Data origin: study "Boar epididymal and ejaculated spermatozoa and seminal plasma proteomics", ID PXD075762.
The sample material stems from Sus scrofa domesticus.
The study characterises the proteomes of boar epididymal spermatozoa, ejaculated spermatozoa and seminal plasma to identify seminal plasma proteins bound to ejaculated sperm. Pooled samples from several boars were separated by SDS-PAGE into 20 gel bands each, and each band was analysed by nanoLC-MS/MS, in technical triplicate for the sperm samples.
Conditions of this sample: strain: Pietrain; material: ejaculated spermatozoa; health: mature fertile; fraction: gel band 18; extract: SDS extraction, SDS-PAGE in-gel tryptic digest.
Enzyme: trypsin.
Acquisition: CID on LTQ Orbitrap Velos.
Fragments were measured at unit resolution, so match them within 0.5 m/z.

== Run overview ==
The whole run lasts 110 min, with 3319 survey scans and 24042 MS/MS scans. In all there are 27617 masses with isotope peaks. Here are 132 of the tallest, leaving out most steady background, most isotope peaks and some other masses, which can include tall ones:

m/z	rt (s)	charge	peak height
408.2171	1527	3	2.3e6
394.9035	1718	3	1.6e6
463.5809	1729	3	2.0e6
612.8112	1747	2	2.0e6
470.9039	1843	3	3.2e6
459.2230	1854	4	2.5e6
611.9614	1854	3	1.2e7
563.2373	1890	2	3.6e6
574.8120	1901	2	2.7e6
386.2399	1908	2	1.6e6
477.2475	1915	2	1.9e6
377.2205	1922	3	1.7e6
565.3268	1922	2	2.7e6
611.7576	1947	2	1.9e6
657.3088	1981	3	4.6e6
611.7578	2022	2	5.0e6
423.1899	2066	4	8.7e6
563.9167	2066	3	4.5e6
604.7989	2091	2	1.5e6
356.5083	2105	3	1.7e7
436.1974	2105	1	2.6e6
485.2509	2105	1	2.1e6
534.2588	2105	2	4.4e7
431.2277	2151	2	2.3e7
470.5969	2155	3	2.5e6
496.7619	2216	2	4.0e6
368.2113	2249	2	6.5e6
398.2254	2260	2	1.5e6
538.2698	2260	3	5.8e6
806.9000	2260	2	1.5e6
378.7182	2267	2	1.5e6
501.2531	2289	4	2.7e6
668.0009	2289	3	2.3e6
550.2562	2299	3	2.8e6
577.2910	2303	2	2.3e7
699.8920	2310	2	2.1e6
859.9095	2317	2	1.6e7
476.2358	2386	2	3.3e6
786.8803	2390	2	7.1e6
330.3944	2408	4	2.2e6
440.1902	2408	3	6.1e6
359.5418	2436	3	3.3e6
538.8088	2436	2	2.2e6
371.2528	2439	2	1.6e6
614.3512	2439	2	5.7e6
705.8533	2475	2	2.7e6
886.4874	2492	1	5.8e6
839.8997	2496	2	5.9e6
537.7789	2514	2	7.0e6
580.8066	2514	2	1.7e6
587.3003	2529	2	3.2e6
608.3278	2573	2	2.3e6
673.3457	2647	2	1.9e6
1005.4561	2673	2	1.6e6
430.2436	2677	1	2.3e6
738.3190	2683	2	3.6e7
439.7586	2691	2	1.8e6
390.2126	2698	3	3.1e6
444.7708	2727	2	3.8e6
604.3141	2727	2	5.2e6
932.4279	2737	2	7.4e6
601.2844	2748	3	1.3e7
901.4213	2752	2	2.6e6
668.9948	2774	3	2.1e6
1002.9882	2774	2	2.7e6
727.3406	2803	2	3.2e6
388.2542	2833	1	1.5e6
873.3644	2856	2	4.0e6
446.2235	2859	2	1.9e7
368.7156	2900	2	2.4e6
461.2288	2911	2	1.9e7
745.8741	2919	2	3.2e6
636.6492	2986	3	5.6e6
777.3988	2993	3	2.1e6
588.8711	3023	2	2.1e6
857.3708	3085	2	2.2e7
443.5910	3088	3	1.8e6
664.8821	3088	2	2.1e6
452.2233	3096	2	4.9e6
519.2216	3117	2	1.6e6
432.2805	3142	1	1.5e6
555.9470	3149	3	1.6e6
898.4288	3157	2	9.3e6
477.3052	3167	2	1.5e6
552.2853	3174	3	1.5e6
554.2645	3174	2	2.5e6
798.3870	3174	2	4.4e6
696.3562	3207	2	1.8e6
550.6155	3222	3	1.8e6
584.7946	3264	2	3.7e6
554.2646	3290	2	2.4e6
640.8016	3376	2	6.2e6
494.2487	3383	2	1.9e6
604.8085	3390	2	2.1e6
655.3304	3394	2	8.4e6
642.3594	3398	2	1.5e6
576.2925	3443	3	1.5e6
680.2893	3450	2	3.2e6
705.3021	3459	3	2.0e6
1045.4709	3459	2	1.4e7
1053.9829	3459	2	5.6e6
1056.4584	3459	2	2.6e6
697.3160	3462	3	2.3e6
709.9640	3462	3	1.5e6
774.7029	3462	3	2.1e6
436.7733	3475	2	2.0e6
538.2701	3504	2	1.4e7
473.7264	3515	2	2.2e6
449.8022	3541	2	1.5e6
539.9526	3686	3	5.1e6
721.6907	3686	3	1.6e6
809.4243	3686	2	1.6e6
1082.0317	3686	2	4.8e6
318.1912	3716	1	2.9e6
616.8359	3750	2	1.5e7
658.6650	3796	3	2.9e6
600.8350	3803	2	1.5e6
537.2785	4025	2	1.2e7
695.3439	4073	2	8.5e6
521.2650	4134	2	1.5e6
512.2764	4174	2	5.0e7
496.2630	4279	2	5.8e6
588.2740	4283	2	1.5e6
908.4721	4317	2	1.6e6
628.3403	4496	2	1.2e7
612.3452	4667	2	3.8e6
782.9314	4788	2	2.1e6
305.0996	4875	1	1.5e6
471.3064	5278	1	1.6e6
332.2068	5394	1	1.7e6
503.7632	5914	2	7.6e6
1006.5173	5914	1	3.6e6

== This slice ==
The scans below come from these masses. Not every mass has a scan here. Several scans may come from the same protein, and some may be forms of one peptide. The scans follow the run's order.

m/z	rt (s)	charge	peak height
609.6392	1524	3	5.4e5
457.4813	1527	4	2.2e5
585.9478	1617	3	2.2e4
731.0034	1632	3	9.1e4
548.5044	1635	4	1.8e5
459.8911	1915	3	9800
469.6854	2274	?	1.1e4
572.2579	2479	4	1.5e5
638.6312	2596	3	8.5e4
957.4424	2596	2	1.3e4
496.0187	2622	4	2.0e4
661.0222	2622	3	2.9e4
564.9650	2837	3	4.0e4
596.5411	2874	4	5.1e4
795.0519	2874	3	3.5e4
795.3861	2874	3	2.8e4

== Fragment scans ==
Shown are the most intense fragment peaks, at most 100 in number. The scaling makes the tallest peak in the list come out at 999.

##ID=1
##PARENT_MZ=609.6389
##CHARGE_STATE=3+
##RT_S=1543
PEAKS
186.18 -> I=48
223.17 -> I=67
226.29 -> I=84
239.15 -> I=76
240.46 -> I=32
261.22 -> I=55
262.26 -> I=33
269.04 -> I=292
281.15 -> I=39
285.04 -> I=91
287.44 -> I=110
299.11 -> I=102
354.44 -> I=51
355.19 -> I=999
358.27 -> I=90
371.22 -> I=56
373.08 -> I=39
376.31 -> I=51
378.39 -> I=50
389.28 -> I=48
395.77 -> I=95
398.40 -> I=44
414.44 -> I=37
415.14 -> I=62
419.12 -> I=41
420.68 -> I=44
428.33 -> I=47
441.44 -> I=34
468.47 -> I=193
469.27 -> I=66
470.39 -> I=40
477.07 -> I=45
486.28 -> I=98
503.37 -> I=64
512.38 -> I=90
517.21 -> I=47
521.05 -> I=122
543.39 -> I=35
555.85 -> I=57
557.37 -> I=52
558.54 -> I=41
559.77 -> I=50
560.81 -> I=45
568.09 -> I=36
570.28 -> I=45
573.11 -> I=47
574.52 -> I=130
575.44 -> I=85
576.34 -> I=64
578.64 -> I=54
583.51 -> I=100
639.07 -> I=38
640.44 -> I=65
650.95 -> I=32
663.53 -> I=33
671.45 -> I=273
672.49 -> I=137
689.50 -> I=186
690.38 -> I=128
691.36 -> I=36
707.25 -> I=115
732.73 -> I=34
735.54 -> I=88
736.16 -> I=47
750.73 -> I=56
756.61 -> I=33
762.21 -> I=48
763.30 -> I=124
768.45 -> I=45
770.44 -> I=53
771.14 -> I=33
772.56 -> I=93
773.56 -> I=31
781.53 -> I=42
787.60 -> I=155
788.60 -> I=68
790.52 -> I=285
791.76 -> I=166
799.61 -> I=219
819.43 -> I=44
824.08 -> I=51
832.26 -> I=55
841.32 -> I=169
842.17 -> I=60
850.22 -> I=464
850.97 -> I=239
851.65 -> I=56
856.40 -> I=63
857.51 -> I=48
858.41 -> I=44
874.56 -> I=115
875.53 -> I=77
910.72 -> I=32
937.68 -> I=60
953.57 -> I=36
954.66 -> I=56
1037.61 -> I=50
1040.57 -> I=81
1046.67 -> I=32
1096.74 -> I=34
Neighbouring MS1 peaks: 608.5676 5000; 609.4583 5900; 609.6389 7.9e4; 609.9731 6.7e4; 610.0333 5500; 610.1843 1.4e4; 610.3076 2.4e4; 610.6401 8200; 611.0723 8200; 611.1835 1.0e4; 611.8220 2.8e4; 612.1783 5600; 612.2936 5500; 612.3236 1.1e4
Ion assignments: 261.22 y(2); 503.37 y(4); 574.52 y(5); 689.50 y(6); 790.52 y(7); 395.77 y(7)^2; 953.57 y(8); 1040.57 y(9); 521.05 y(9)^2; 707.25 y(13)^2; 771.14 y(14)^2; 799.61 y(15)^2; 850.22 y(16)^2; 287.44 b(3); 583.51 b(6); 640.44 b(7); 787.60 b(8); 874.56 b(9); 1037.61 b(10); 772.56 y(7)-H2O; 468.47 b(5)-H2O or y(8)-H2O^2; 671.45 y(12)^2 or y(6)-H2O; 841.32 b(16)^2 or y(16)-H2O^2; 788.60 b(8) isotope; 875.53 b(9) isotope
Best hit: KTGQAPGFSYTDANKNK (99%)

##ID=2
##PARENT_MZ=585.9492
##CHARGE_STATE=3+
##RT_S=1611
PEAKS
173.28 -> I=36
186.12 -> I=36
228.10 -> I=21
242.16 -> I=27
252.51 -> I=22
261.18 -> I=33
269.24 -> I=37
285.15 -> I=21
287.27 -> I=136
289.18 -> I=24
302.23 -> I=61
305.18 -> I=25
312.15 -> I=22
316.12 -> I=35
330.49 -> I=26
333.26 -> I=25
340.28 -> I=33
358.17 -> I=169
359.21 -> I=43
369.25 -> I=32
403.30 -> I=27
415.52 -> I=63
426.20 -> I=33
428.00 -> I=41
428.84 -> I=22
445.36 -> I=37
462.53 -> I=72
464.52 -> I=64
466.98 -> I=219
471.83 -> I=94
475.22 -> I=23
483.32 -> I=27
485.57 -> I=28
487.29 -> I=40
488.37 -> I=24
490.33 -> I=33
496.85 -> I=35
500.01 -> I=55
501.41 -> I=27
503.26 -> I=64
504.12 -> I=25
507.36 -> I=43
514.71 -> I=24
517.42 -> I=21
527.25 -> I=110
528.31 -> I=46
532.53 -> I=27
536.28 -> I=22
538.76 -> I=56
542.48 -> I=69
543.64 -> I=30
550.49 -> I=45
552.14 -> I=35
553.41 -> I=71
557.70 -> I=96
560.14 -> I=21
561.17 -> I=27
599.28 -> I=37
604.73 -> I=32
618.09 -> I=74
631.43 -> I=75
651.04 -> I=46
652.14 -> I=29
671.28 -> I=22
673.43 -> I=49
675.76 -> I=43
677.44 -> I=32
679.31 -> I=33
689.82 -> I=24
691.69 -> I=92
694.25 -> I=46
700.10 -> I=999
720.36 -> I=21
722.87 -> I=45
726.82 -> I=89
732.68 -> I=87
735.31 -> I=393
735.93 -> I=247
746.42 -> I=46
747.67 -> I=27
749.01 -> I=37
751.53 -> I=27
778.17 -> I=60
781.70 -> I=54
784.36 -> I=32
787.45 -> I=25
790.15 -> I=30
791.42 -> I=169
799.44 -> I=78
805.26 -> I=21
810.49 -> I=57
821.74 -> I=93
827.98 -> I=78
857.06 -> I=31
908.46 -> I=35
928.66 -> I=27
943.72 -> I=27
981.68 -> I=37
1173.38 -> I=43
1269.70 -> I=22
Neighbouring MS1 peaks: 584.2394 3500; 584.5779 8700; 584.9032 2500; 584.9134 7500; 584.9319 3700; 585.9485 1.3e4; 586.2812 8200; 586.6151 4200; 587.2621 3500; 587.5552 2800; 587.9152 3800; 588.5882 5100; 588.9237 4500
Ion assignments: -
Best hit: no peptide assigned

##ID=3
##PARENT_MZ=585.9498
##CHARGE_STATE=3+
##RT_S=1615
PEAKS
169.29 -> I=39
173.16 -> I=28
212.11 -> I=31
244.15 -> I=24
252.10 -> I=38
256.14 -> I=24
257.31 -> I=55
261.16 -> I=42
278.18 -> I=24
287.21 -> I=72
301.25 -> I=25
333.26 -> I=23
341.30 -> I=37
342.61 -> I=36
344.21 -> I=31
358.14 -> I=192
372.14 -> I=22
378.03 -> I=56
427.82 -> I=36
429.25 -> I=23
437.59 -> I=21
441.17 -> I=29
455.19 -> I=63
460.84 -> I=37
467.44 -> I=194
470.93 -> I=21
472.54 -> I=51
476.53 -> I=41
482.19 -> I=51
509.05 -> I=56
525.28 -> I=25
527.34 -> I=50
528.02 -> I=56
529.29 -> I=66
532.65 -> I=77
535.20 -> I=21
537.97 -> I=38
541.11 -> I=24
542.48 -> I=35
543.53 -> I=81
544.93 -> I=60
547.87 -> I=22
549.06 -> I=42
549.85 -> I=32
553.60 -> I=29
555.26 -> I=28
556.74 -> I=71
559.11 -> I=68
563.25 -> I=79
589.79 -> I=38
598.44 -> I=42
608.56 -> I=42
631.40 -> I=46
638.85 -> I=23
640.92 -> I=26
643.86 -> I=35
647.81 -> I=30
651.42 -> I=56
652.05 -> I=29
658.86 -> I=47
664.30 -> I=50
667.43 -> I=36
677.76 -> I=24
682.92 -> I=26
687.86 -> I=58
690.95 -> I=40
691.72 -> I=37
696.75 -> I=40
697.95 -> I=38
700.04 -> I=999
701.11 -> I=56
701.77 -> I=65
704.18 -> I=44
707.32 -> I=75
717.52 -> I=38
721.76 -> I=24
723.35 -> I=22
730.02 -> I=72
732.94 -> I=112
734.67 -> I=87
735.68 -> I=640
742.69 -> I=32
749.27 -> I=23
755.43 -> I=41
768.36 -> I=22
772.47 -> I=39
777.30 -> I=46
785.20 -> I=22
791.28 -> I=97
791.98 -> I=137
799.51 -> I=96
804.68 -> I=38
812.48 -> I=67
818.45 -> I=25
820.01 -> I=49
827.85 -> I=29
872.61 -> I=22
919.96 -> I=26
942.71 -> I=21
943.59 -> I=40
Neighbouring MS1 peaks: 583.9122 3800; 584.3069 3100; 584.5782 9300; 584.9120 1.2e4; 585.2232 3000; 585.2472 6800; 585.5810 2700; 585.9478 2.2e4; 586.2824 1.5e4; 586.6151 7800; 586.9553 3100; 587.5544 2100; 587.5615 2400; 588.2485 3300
Ion assignments: 261.16 y(2); 700.04 y(12)^2; 735.68 y(13)^2; 799.51 y(14)^2; 287.21 b(3); 358.14 b(4)
Best hit: TGQAPGFSYTDANK(+57.02)NK (70%)

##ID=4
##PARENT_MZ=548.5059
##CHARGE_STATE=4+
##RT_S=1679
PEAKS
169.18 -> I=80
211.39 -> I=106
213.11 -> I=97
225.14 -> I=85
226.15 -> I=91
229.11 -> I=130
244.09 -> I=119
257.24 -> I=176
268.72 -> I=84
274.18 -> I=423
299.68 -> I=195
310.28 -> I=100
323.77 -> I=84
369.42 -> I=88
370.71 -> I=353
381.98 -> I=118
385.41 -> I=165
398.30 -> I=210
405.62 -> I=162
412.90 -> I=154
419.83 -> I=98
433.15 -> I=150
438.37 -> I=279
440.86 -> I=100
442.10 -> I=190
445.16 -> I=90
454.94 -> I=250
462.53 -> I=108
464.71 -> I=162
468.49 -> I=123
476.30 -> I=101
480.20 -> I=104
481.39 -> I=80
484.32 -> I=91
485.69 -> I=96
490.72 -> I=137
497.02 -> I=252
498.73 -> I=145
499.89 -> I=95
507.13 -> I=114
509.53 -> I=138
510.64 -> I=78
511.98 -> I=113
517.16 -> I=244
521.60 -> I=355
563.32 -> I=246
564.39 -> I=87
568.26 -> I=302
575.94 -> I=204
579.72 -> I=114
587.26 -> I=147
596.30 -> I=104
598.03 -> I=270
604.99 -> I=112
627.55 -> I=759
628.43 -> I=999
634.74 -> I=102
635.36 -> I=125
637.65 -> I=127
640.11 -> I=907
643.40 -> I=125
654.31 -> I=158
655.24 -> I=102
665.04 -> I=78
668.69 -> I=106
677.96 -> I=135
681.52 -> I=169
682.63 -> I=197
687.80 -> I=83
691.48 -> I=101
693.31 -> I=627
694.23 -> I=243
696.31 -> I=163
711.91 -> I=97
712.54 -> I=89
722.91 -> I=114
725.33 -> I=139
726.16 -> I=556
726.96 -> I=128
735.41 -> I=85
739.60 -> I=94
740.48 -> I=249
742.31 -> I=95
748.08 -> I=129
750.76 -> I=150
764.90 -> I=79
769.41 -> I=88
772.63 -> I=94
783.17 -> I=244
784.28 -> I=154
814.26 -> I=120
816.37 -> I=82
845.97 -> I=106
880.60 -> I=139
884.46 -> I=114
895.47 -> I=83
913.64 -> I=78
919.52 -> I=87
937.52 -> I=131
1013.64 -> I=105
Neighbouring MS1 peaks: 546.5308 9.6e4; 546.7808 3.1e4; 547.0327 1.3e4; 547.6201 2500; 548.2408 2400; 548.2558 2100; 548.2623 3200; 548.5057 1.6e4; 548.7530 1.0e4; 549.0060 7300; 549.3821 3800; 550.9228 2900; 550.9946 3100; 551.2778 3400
Ion assignments: 310.28 y(2); 438.37 y(3); 769.41 y(6); 884.46 y(7); 1013.64 y(8); 628.43 y(10)^2; 677.96 y(11)^2; 726.16 y(12)^2; 640.11 y(16)^3; 274.18 b(2); 740.48 b(6); 370.71 b(6)^2; 711.91 b(12)^2; 682.63 y(5) or b(17)^3
Best hit: LC(+57.02)NTHNPVIEEN(+0.98)SEDKYK (95%)

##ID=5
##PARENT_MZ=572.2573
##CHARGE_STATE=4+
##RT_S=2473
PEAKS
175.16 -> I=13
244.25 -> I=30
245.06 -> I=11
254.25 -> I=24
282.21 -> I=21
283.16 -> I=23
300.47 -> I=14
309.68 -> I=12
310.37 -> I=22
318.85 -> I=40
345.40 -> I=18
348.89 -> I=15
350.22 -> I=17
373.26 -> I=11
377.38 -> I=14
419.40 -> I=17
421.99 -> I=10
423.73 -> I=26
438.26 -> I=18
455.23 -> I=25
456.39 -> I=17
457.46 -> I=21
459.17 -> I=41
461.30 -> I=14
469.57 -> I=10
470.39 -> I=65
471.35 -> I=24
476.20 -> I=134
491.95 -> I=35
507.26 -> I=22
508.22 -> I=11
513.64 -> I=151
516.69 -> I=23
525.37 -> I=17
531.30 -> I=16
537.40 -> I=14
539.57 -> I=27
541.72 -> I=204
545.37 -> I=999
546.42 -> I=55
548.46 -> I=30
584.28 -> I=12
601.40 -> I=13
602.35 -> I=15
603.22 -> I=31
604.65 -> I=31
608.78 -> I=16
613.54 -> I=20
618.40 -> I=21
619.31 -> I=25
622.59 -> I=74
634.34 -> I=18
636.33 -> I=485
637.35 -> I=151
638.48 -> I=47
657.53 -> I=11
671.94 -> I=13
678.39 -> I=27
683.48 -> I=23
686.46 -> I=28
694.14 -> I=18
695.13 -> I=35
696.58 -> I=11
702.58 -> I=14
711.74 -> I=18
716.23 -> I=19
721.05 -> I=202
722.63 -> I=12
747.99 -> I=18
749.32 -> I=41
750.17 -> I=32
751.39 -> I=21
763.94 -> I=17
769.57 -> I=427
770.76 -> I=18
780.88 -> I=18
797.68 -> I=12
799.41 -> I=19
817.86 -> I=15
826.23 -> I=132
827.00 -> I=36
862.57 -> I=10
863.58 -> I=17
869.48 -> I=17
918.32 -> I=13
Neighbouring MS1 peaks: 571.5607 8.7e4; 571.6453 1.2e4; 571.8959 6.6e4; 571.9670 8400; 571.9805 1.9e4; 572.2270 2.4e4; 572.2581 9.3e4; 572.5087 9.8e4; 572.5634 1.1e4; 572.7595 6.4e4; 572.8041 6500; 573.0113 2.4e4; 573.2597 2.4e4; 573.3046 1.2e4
Ion assignments: 476.20 y(5); 636.33 y(6); 749.32 y(7); 423.73 y(8)^2; 721.05 b(11)^2; 769.57 b(12)^2; 513.64 b(12)^3; 826.23 b(13)^2; 637.35 y(6) isotope
Best hit: SHLFFC(+57.02)TREM(+15.99)DPIC(+57.02)GTNGK (70%) / SHLFFC(+57.02)TRQ(+0.98)M(+15.99)DPIC(+57.02)GTNGK (5%)
Different peptides fit this precursor.

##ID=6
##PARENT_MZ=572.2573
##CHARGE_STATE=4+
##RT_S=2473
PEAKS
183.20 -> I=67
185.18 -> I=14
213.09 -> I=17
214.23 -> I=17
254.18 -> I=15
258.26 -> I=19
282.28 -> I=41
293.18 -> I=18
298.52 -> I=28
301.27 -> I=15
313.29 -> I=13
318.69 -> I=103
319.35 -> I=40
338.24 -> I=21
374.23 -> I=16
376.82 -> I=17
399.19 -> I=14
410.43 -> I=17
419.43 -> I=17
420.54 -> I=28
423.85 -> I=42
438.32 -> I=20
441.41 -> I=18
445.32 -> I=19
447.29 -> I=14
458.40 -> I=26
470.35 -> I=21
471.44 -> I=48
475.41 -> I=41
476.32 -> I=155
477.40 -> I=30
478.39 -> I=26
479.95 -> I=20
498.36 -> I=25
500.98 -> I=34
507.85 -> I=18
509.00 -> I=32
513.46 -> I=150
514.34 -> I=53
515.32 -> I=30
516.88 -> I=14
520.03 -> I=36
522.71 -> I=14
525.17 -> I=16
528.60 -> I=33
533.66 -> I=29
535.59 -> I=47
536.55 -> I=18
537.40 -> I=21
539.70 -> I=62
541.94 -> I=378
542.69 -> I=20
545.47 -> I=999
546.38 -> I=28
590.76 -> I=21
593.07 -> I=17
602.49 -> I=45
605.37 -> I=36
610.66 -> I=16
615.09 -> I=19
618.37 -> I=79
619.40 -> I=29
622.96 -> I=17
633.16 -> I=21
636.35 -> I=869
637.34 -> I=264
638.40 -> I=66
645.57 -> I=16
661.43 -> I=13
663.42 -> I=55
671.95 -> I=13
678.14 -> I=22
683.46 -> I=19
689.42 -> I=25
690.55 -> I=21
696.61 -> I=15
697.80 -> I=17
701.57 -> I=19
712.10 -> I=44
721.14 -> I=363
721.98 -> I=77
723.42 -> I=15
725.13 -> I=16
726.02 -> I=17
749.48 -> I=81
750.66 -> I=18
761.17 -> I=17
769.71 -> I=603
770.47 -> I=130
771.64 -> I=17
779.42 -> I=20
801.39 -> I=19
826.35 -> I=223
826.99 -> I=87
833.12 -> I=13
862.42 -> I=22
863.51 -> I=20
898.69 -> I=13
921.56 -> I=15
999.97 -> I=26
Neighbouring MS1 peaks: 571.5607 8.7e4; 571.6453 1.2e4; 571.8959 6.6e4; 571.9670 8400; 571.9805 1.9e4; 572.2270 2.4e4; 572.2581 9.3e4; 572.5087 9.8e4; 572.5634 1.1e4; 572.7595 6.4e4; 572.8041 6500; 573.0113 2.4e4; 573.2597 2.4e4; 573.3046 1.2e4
Ion assignments: 476.32 y(5); 636.35 y(6); 318.69 y(6)^2; 749.48 y(7); 338.24 b(3); 663.42 b(10)^2; 721.14 b(11)^2; 769.71 b(12)^2; 513.46 b(12)^3; 826.35 b(13)^2; 618.37 y(6)-H2O; 477.40 y(5) isotope; 637.34 y(6) isotope; 750.66 y(7) isotope
Best hit: SHLFFC(+57.02)TREM(+15.99)DPIC(+57.02)GTNGK (80%) / SHLFFC(+57.02)TRQ(+0.98)M(+15.99)DPIC(+57.02)GTNGK (10%)
Different peptides fit this precursor.

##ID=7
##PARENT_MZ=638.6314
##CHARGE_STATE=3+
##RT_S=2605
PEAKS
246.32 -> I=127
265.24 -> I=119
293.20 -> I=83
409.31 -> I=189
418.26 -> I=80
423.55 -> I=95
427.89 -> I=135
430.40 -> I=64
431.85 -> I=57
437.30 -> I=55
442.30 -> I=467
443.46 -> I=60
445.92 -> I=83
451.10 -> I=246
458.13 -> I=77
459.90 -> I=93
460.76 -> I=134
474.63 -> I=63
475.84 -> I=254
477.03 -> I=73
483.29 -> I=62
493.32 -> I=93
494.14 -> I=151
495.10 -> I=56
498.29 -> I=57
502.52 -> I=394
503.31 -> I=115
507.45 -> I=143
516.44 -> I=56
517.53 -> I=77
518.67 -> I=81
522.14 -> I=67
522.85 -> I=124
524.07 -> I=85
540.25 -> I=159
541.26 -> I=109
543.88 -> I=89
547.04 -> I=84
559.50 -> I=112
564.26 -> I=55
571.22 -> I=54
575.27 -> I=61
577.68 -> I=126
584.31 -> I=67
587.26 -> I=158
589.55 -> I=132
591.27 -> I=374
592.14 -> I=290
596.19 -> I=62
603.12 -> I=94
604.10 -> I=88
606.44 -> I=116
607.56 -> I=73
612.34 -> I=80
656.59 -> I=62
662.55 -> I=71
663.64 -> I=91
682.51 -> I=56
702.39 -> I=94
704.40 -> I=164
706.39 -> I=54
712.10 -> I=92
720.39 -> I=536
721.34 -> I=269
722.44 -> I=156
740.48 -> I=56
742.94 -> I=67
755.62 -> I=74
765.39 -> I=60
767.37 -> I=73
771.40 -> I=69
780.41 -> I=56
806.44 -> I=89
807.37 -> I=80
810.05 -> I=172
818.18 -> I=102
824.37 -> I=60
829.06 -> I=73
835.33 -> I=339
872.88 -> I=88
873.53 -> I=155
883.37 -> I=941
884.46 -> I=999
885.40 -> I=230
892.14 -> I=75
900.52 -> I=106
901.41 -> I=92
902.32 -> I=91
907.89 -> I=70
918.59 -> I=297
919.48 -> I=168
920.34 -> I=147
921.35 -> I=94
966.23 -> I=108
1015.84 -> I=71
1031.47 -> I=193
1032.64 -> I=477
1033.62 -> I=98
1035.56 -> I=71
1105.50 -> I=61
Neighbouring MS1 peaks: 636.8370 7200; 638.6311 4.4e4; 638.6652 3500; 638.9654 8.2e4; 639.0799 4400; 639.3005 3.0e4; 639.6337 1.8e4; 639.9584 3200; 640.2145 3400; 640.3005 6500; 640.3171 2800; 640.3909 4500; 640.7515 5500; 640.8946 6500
Ion assignments: 246.32 y(2); 591.27 y(5); 720.39 y(6); 883.37 y(7); 442.30 y(7)^2; 872.88 y(14)^2; 587.26 b(5); 702.39 b(6); 409.31 b(7)^2; 918.59 b(8); 459.90 b(8)^2; 1031.47 b(9); 516.44 b(9)^2; 662.55 b(11)^2; 835.33 b(14)^2; 884.46 b(15)^2; 458.13 y(4)-H2O; 507.45 b(9)-H2O^2; 721.34 y(6) isotope; 919.48 b(8) isotope
Best hit: LGLM(+15.99)RDDTIYEDDDVK (99%)

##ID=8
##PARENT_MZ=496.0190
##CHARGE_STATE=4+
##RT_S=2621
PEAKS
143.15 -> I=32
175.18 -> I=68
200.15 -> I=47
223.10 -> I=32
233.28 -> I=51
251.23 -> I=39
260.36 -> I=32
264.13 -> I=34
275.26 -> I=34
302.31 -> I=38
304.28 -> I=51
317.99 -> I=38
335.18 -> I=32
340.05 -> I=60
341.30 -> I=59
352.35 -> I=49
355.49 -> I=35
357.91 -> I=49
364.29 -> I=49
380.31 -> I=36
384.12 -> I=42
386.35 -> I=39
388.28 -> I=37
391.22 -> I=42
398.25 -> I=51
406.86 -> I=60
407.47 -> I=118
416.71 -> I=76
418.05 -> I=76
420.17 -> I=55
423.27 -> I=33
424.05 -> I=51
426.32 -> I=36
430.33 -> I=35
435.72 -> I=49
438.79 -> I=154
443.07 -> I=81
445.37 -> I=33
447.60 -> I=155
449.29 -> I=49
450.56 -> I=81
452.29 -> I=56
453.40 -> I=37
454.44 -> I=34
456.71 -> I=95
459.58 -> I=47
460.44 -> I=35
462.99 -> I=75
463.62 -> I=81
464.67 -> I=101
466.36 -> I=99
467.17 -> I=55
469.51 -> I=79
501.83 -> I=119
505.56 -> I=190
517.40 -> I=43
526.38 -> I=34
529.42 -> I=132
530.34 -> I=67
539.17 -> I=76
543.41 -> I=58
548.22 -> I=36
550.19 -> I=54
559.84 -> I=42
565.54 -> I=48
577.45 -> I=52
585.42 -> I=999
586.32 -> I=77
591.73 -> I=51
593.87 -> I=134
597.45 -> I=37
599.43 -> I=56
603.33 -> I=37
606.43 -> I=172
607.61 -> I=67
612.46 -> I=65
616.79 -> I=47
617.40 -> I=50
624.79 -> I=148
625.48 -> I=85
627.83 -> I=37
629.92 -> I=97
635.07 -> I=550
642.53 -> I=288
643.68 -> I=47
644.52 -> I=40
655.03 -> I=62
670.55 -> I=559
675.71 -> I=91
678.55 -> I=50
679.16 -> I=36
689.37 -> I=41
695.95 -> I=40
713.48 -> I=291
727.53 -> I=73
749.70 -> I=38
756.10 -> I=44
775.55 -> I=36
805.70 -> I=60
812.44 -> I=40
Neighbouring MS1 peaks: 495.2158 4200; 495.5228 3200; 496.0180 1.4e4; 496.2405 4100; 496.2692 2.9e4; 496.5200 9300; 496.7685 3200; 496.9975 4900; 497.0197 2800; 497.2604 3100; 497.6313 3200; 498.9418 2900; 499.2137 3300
Ion assignments: 505.56 y(8)^2; 585.42 y(9)^2; 635.07 y(10)^2; 670.55 y(11)^2; 447.60 y(11)^3; 593.87 y(16)^3; 529.42 b(6); 642.53 b(7); 713.48 b(8); 643.68 b(7) isotope
Best hit: TTGLVGLAVC(+57.02)ETPHERLK (98%)

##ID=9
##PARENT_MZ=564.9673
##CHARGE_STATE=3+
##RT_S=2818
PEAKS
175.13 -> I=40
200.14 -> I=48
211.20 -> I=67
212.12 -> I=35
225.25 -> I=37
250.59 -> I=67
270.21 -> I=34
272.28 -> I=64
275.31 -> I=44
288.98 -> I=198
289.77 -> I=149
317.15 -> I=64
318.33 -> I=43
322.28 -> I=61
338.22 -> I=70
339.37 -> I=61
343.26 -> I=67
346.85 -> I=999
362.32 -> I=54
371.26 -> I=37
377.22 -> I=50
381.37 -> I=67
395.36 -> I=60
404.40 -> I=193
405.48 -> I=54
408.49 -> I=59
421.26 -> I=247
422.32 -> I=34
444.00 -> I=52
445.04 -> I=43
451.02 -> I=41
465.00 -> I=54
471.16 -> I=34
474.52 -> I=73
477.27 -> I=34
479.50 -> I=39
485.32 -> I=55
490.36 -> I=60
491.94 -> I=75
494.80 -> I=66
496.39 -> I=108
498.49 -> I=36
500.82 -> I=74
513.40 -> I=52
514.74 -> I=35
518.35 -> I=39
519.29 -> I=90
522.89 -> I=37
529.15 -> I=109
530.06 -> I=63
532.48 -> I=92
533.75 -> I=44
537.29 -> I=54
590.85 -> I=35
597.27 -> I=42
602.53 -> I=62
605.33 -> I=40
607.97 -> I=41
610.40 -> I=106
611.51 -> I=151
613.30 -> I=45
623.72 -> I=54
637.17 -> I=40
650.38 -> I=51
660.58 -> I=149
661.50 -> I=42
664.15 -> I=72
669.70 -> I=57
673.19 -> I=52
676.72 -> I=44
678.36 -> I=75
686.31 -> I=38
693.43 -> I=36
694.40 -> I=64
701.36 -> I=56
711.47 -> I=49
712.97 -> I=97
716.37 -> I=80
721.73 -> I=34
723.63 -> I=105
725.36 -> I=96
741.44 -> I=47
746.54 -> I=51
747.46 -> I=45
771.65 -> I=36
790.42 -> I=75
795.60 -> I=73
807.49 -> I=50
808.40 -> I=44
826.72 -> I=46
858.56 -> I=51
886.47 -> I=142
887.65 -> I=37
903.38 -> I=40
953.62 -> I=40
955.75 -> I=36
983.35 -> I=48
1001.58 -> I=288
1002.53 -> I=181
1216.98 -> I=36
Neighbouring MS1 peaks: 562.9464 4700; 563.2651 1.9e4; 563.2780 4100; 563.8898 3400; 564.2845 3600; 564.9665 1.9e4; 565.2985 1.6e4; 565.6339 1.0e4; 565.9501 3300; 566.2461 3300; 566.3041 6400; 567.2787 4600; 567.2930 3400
Ion assignments: 175.13 y(1); 322.28 y(2); 421.26 y(3); 346.85 y(5)^2; 807.49 y(6); 404.40 y(6)^2; 270.21 b(2); 496.39 b(4); 610.40 b(5); 723.63 b(6); 886.47 b(7); 1001.58 b(8); 422.32 y(3) isotope; 887.65 b(7) isotope; 1002.53 b(8) isotope
Best hit: RLPENLYN(+0.98)DRVFR (98%)

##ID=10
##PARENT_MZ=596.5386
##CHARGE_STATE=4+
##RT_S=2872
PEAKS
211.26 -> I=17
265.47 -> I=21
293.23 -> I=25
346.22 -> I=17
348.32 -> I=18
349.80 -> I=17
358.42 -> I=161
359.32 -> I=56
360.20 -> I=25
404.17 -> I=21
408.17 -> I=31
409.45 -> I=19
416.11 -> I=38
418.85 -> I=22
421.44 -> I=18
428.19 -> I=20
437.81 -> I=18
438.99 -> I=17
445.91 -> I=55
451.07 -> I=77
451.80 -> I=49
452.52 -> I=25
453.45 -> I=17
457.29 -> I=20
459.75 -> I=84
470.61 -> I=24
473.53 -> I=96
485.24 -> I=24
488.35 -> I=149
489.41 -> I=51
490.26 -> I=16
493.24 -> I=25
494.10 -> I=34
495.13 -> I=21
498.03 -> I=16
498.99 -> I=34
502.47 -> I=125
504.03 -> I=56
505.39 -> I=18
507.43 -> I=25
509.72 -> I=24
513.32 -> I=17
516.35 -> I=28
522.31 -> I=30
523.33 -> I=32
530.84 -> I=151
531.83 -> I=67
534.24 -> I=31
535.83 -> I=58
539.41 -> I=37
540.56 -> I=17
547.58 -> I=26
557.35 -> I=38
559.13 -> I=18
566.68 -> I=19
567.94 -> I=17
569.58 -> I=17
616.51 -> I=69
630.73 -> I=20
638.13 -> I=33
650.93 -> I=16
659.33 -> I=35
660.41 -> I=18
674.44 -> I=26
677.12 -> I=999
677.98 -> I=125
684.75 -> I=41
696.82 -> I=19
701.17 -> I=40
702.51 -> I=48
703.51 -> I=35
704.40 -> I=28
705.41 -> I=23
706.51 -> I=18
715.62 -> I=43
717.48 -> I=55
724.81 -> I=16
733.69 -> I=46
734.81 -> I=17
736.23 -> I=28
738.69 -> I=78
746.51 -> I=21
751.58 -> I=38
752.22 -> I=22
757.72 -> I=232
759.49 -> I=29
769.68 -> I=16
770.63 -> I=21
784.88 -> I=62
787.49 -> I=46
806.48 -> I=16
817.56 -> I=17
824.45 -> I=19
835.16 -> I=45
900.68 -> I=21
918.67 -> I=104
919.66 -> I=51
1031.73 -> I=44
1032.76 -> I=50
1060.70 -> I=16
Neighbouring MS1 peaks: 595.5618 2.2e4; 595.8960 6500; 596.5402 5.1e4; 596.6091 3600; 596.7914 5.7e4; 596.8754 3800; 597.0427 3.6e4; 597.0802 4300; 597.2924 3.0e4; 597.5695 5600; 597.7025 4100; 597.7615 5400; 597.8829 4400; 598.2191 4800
Compared with scan 7, this peptide measures about 469.25 Da heavier. Recurring here: that scan's b(6), b(8), b(8)^2 and b(9). Moved by the same mass, divided by the ion's charge: scan 7's y(2) to 715.62 (y(6) here), y(7)^2 to 677.12 (y(11)^2 here).
Ion assignments: 488.35 y(4); 616.51 y(5); 715.62 y(6); 358.42 y(6)^2; 473.53 y(8)^2; 530.84 y(9)^2; 677.12 y(11)^2; 757.72 y(19)^3; 702.51 b(6); 918.67 b(8); 459.75 b(8)^2; 1031.73 b(9); 489.41 y(4) isotope; 919.66 b(8) isotope
Best hit: LGLM(+15.99)RDDTIYEDDDVKEAIR (99%)

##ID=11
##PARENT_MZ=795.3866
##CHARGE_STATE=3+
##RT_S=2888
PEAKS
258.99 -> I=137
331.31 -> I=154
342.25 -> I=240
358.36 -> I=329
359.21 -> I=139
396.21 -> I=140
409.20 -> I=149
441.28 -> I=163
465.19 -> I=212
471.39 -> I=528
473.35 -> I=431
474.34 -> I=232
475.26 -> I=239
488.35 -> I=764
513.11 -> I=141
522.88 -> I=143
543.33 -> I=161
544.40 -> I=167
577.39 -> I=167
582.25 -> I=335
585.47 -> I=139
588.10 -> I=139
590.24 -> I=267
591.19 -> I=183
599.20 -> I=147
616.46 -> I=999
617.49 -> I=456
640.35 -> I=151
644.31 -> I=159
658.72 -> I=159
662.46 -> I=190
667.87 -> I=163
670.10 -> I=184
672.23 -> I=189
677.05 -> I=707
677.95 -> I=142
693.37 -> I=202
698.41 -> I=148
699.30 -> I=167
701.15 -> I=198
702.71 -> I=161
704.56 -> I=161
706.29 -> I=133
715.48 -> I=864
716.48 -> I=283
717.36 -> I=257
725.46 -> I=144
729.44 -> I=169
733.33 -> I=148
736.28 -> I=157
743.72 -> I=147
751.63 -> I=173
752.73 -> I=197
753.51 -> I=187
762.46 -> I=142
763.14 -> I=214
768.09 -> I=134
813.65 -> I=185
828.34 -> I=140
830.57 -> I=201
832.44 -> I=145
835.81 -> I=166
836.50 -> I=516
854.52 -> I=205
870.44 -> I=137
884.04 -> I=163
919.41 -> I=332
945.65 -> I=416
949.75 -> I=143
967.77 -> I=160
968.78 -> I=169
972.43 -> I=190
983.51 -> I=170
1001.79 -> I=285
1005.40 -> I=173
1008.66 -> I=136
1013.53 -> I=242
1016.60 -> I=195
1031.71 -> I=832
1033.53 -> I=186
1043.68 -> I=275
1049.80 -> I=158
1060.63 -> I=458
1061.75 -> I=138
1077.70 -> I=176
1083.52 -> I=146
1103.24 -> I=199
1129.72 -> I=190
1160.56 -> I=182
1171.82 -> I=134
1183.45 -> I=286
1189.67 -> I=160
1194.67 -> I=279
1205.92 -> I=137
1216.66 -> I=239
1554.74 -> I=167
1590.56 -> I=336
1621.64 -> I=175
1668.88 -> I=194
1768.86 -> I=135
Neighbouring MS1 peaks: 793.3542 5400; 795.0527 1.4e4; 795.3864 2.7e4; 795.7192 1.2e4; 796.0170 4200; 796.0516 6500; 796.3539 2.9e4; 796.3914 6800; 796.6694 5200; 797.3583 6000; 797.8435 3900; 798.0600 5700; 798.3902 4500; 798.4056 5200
Ion assignments: 488.35 y(4); 616.46 y(5); 715.48 y(6); 358.36 y(6)^2; 830.57 y(7); 945.65 y(8); 473.35 y(8)^2; 1060.63 y(9); 1189.67 y(10); 677.05 y(11)^2; 1031.71 b(9); 1194.67 b(10); 662.46 b(11)^2; 1668.88 b(14); 342.25 y(3)-NH3; 617.49 y(5) isotope; 716.48 y(6) isotope; 1061.75 y(9) isotope
Best hit: LGLM(+15.99)RDDTIYEDDDVKEAIR at M+1 (99%)

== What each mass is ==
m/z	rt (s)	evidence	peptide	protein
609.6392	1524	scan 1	KTGQAPGFSYTDANKNK	CYCS
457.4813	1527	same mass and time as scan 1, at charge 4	KTGQAPGFSYTDANKNK	CYCS
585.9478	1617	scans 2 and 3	TGQAPGFSYTDANK(+57.02)NK (uncertain)	CYCS, if the peptide is right
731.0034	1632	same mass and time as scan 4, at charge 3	LC(+57.02)NTHNPVIEEN(+0.98)SEDKYK	LY6K
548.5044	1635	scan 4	LC(+57.02)NTHNPVIEEN(+0.98)SEDKYK	LY6K
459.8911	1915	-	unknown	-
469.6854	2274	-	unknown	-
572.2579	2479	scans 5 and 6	SHLFFC(+57.02)TREM(+15.99)DPIC(+57.02)GTNGK (uncertain)	Sperm-associated acrosin inhibitor (P26461), if the peptide is right
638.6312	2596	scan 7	LGLM(+15.99)RDDTIYEDDDVK	UQCRB
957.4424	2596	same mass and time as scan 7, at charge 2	LGLM(+15.99)RDDTIYEDDDVK	UQCRB
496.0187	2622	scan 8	TTGLVGLAVC(+57.02)ETPHERLK	NDUFA5
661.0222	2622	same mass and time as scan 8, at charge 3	TTGLVGLAVC(+57.02)ETPHERLK	NDUFA5
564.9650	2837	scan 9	RLPENLYN(+0.98)DRVFR	UQCRB
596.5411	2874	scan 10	LGLM(+15.99)RDDTIYEDDDVKEAIR	UQCRB
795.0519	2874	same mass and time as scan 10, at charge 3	LGLM(+15.99)RDDTIYEDDDVKEAIR	UQCRB
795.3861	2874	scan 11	LGLM(+15.99)RDDTIYEDDDVKEAIR at M+1	UQCRB

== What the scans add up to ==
- Scans 7, 9, 10 and 11: 3 peptides of Cytochrome b-c1 complex subunit 7 (UQCRB, A0A4X1U2M7). These scans cover residues 30-62 of its 111 residues.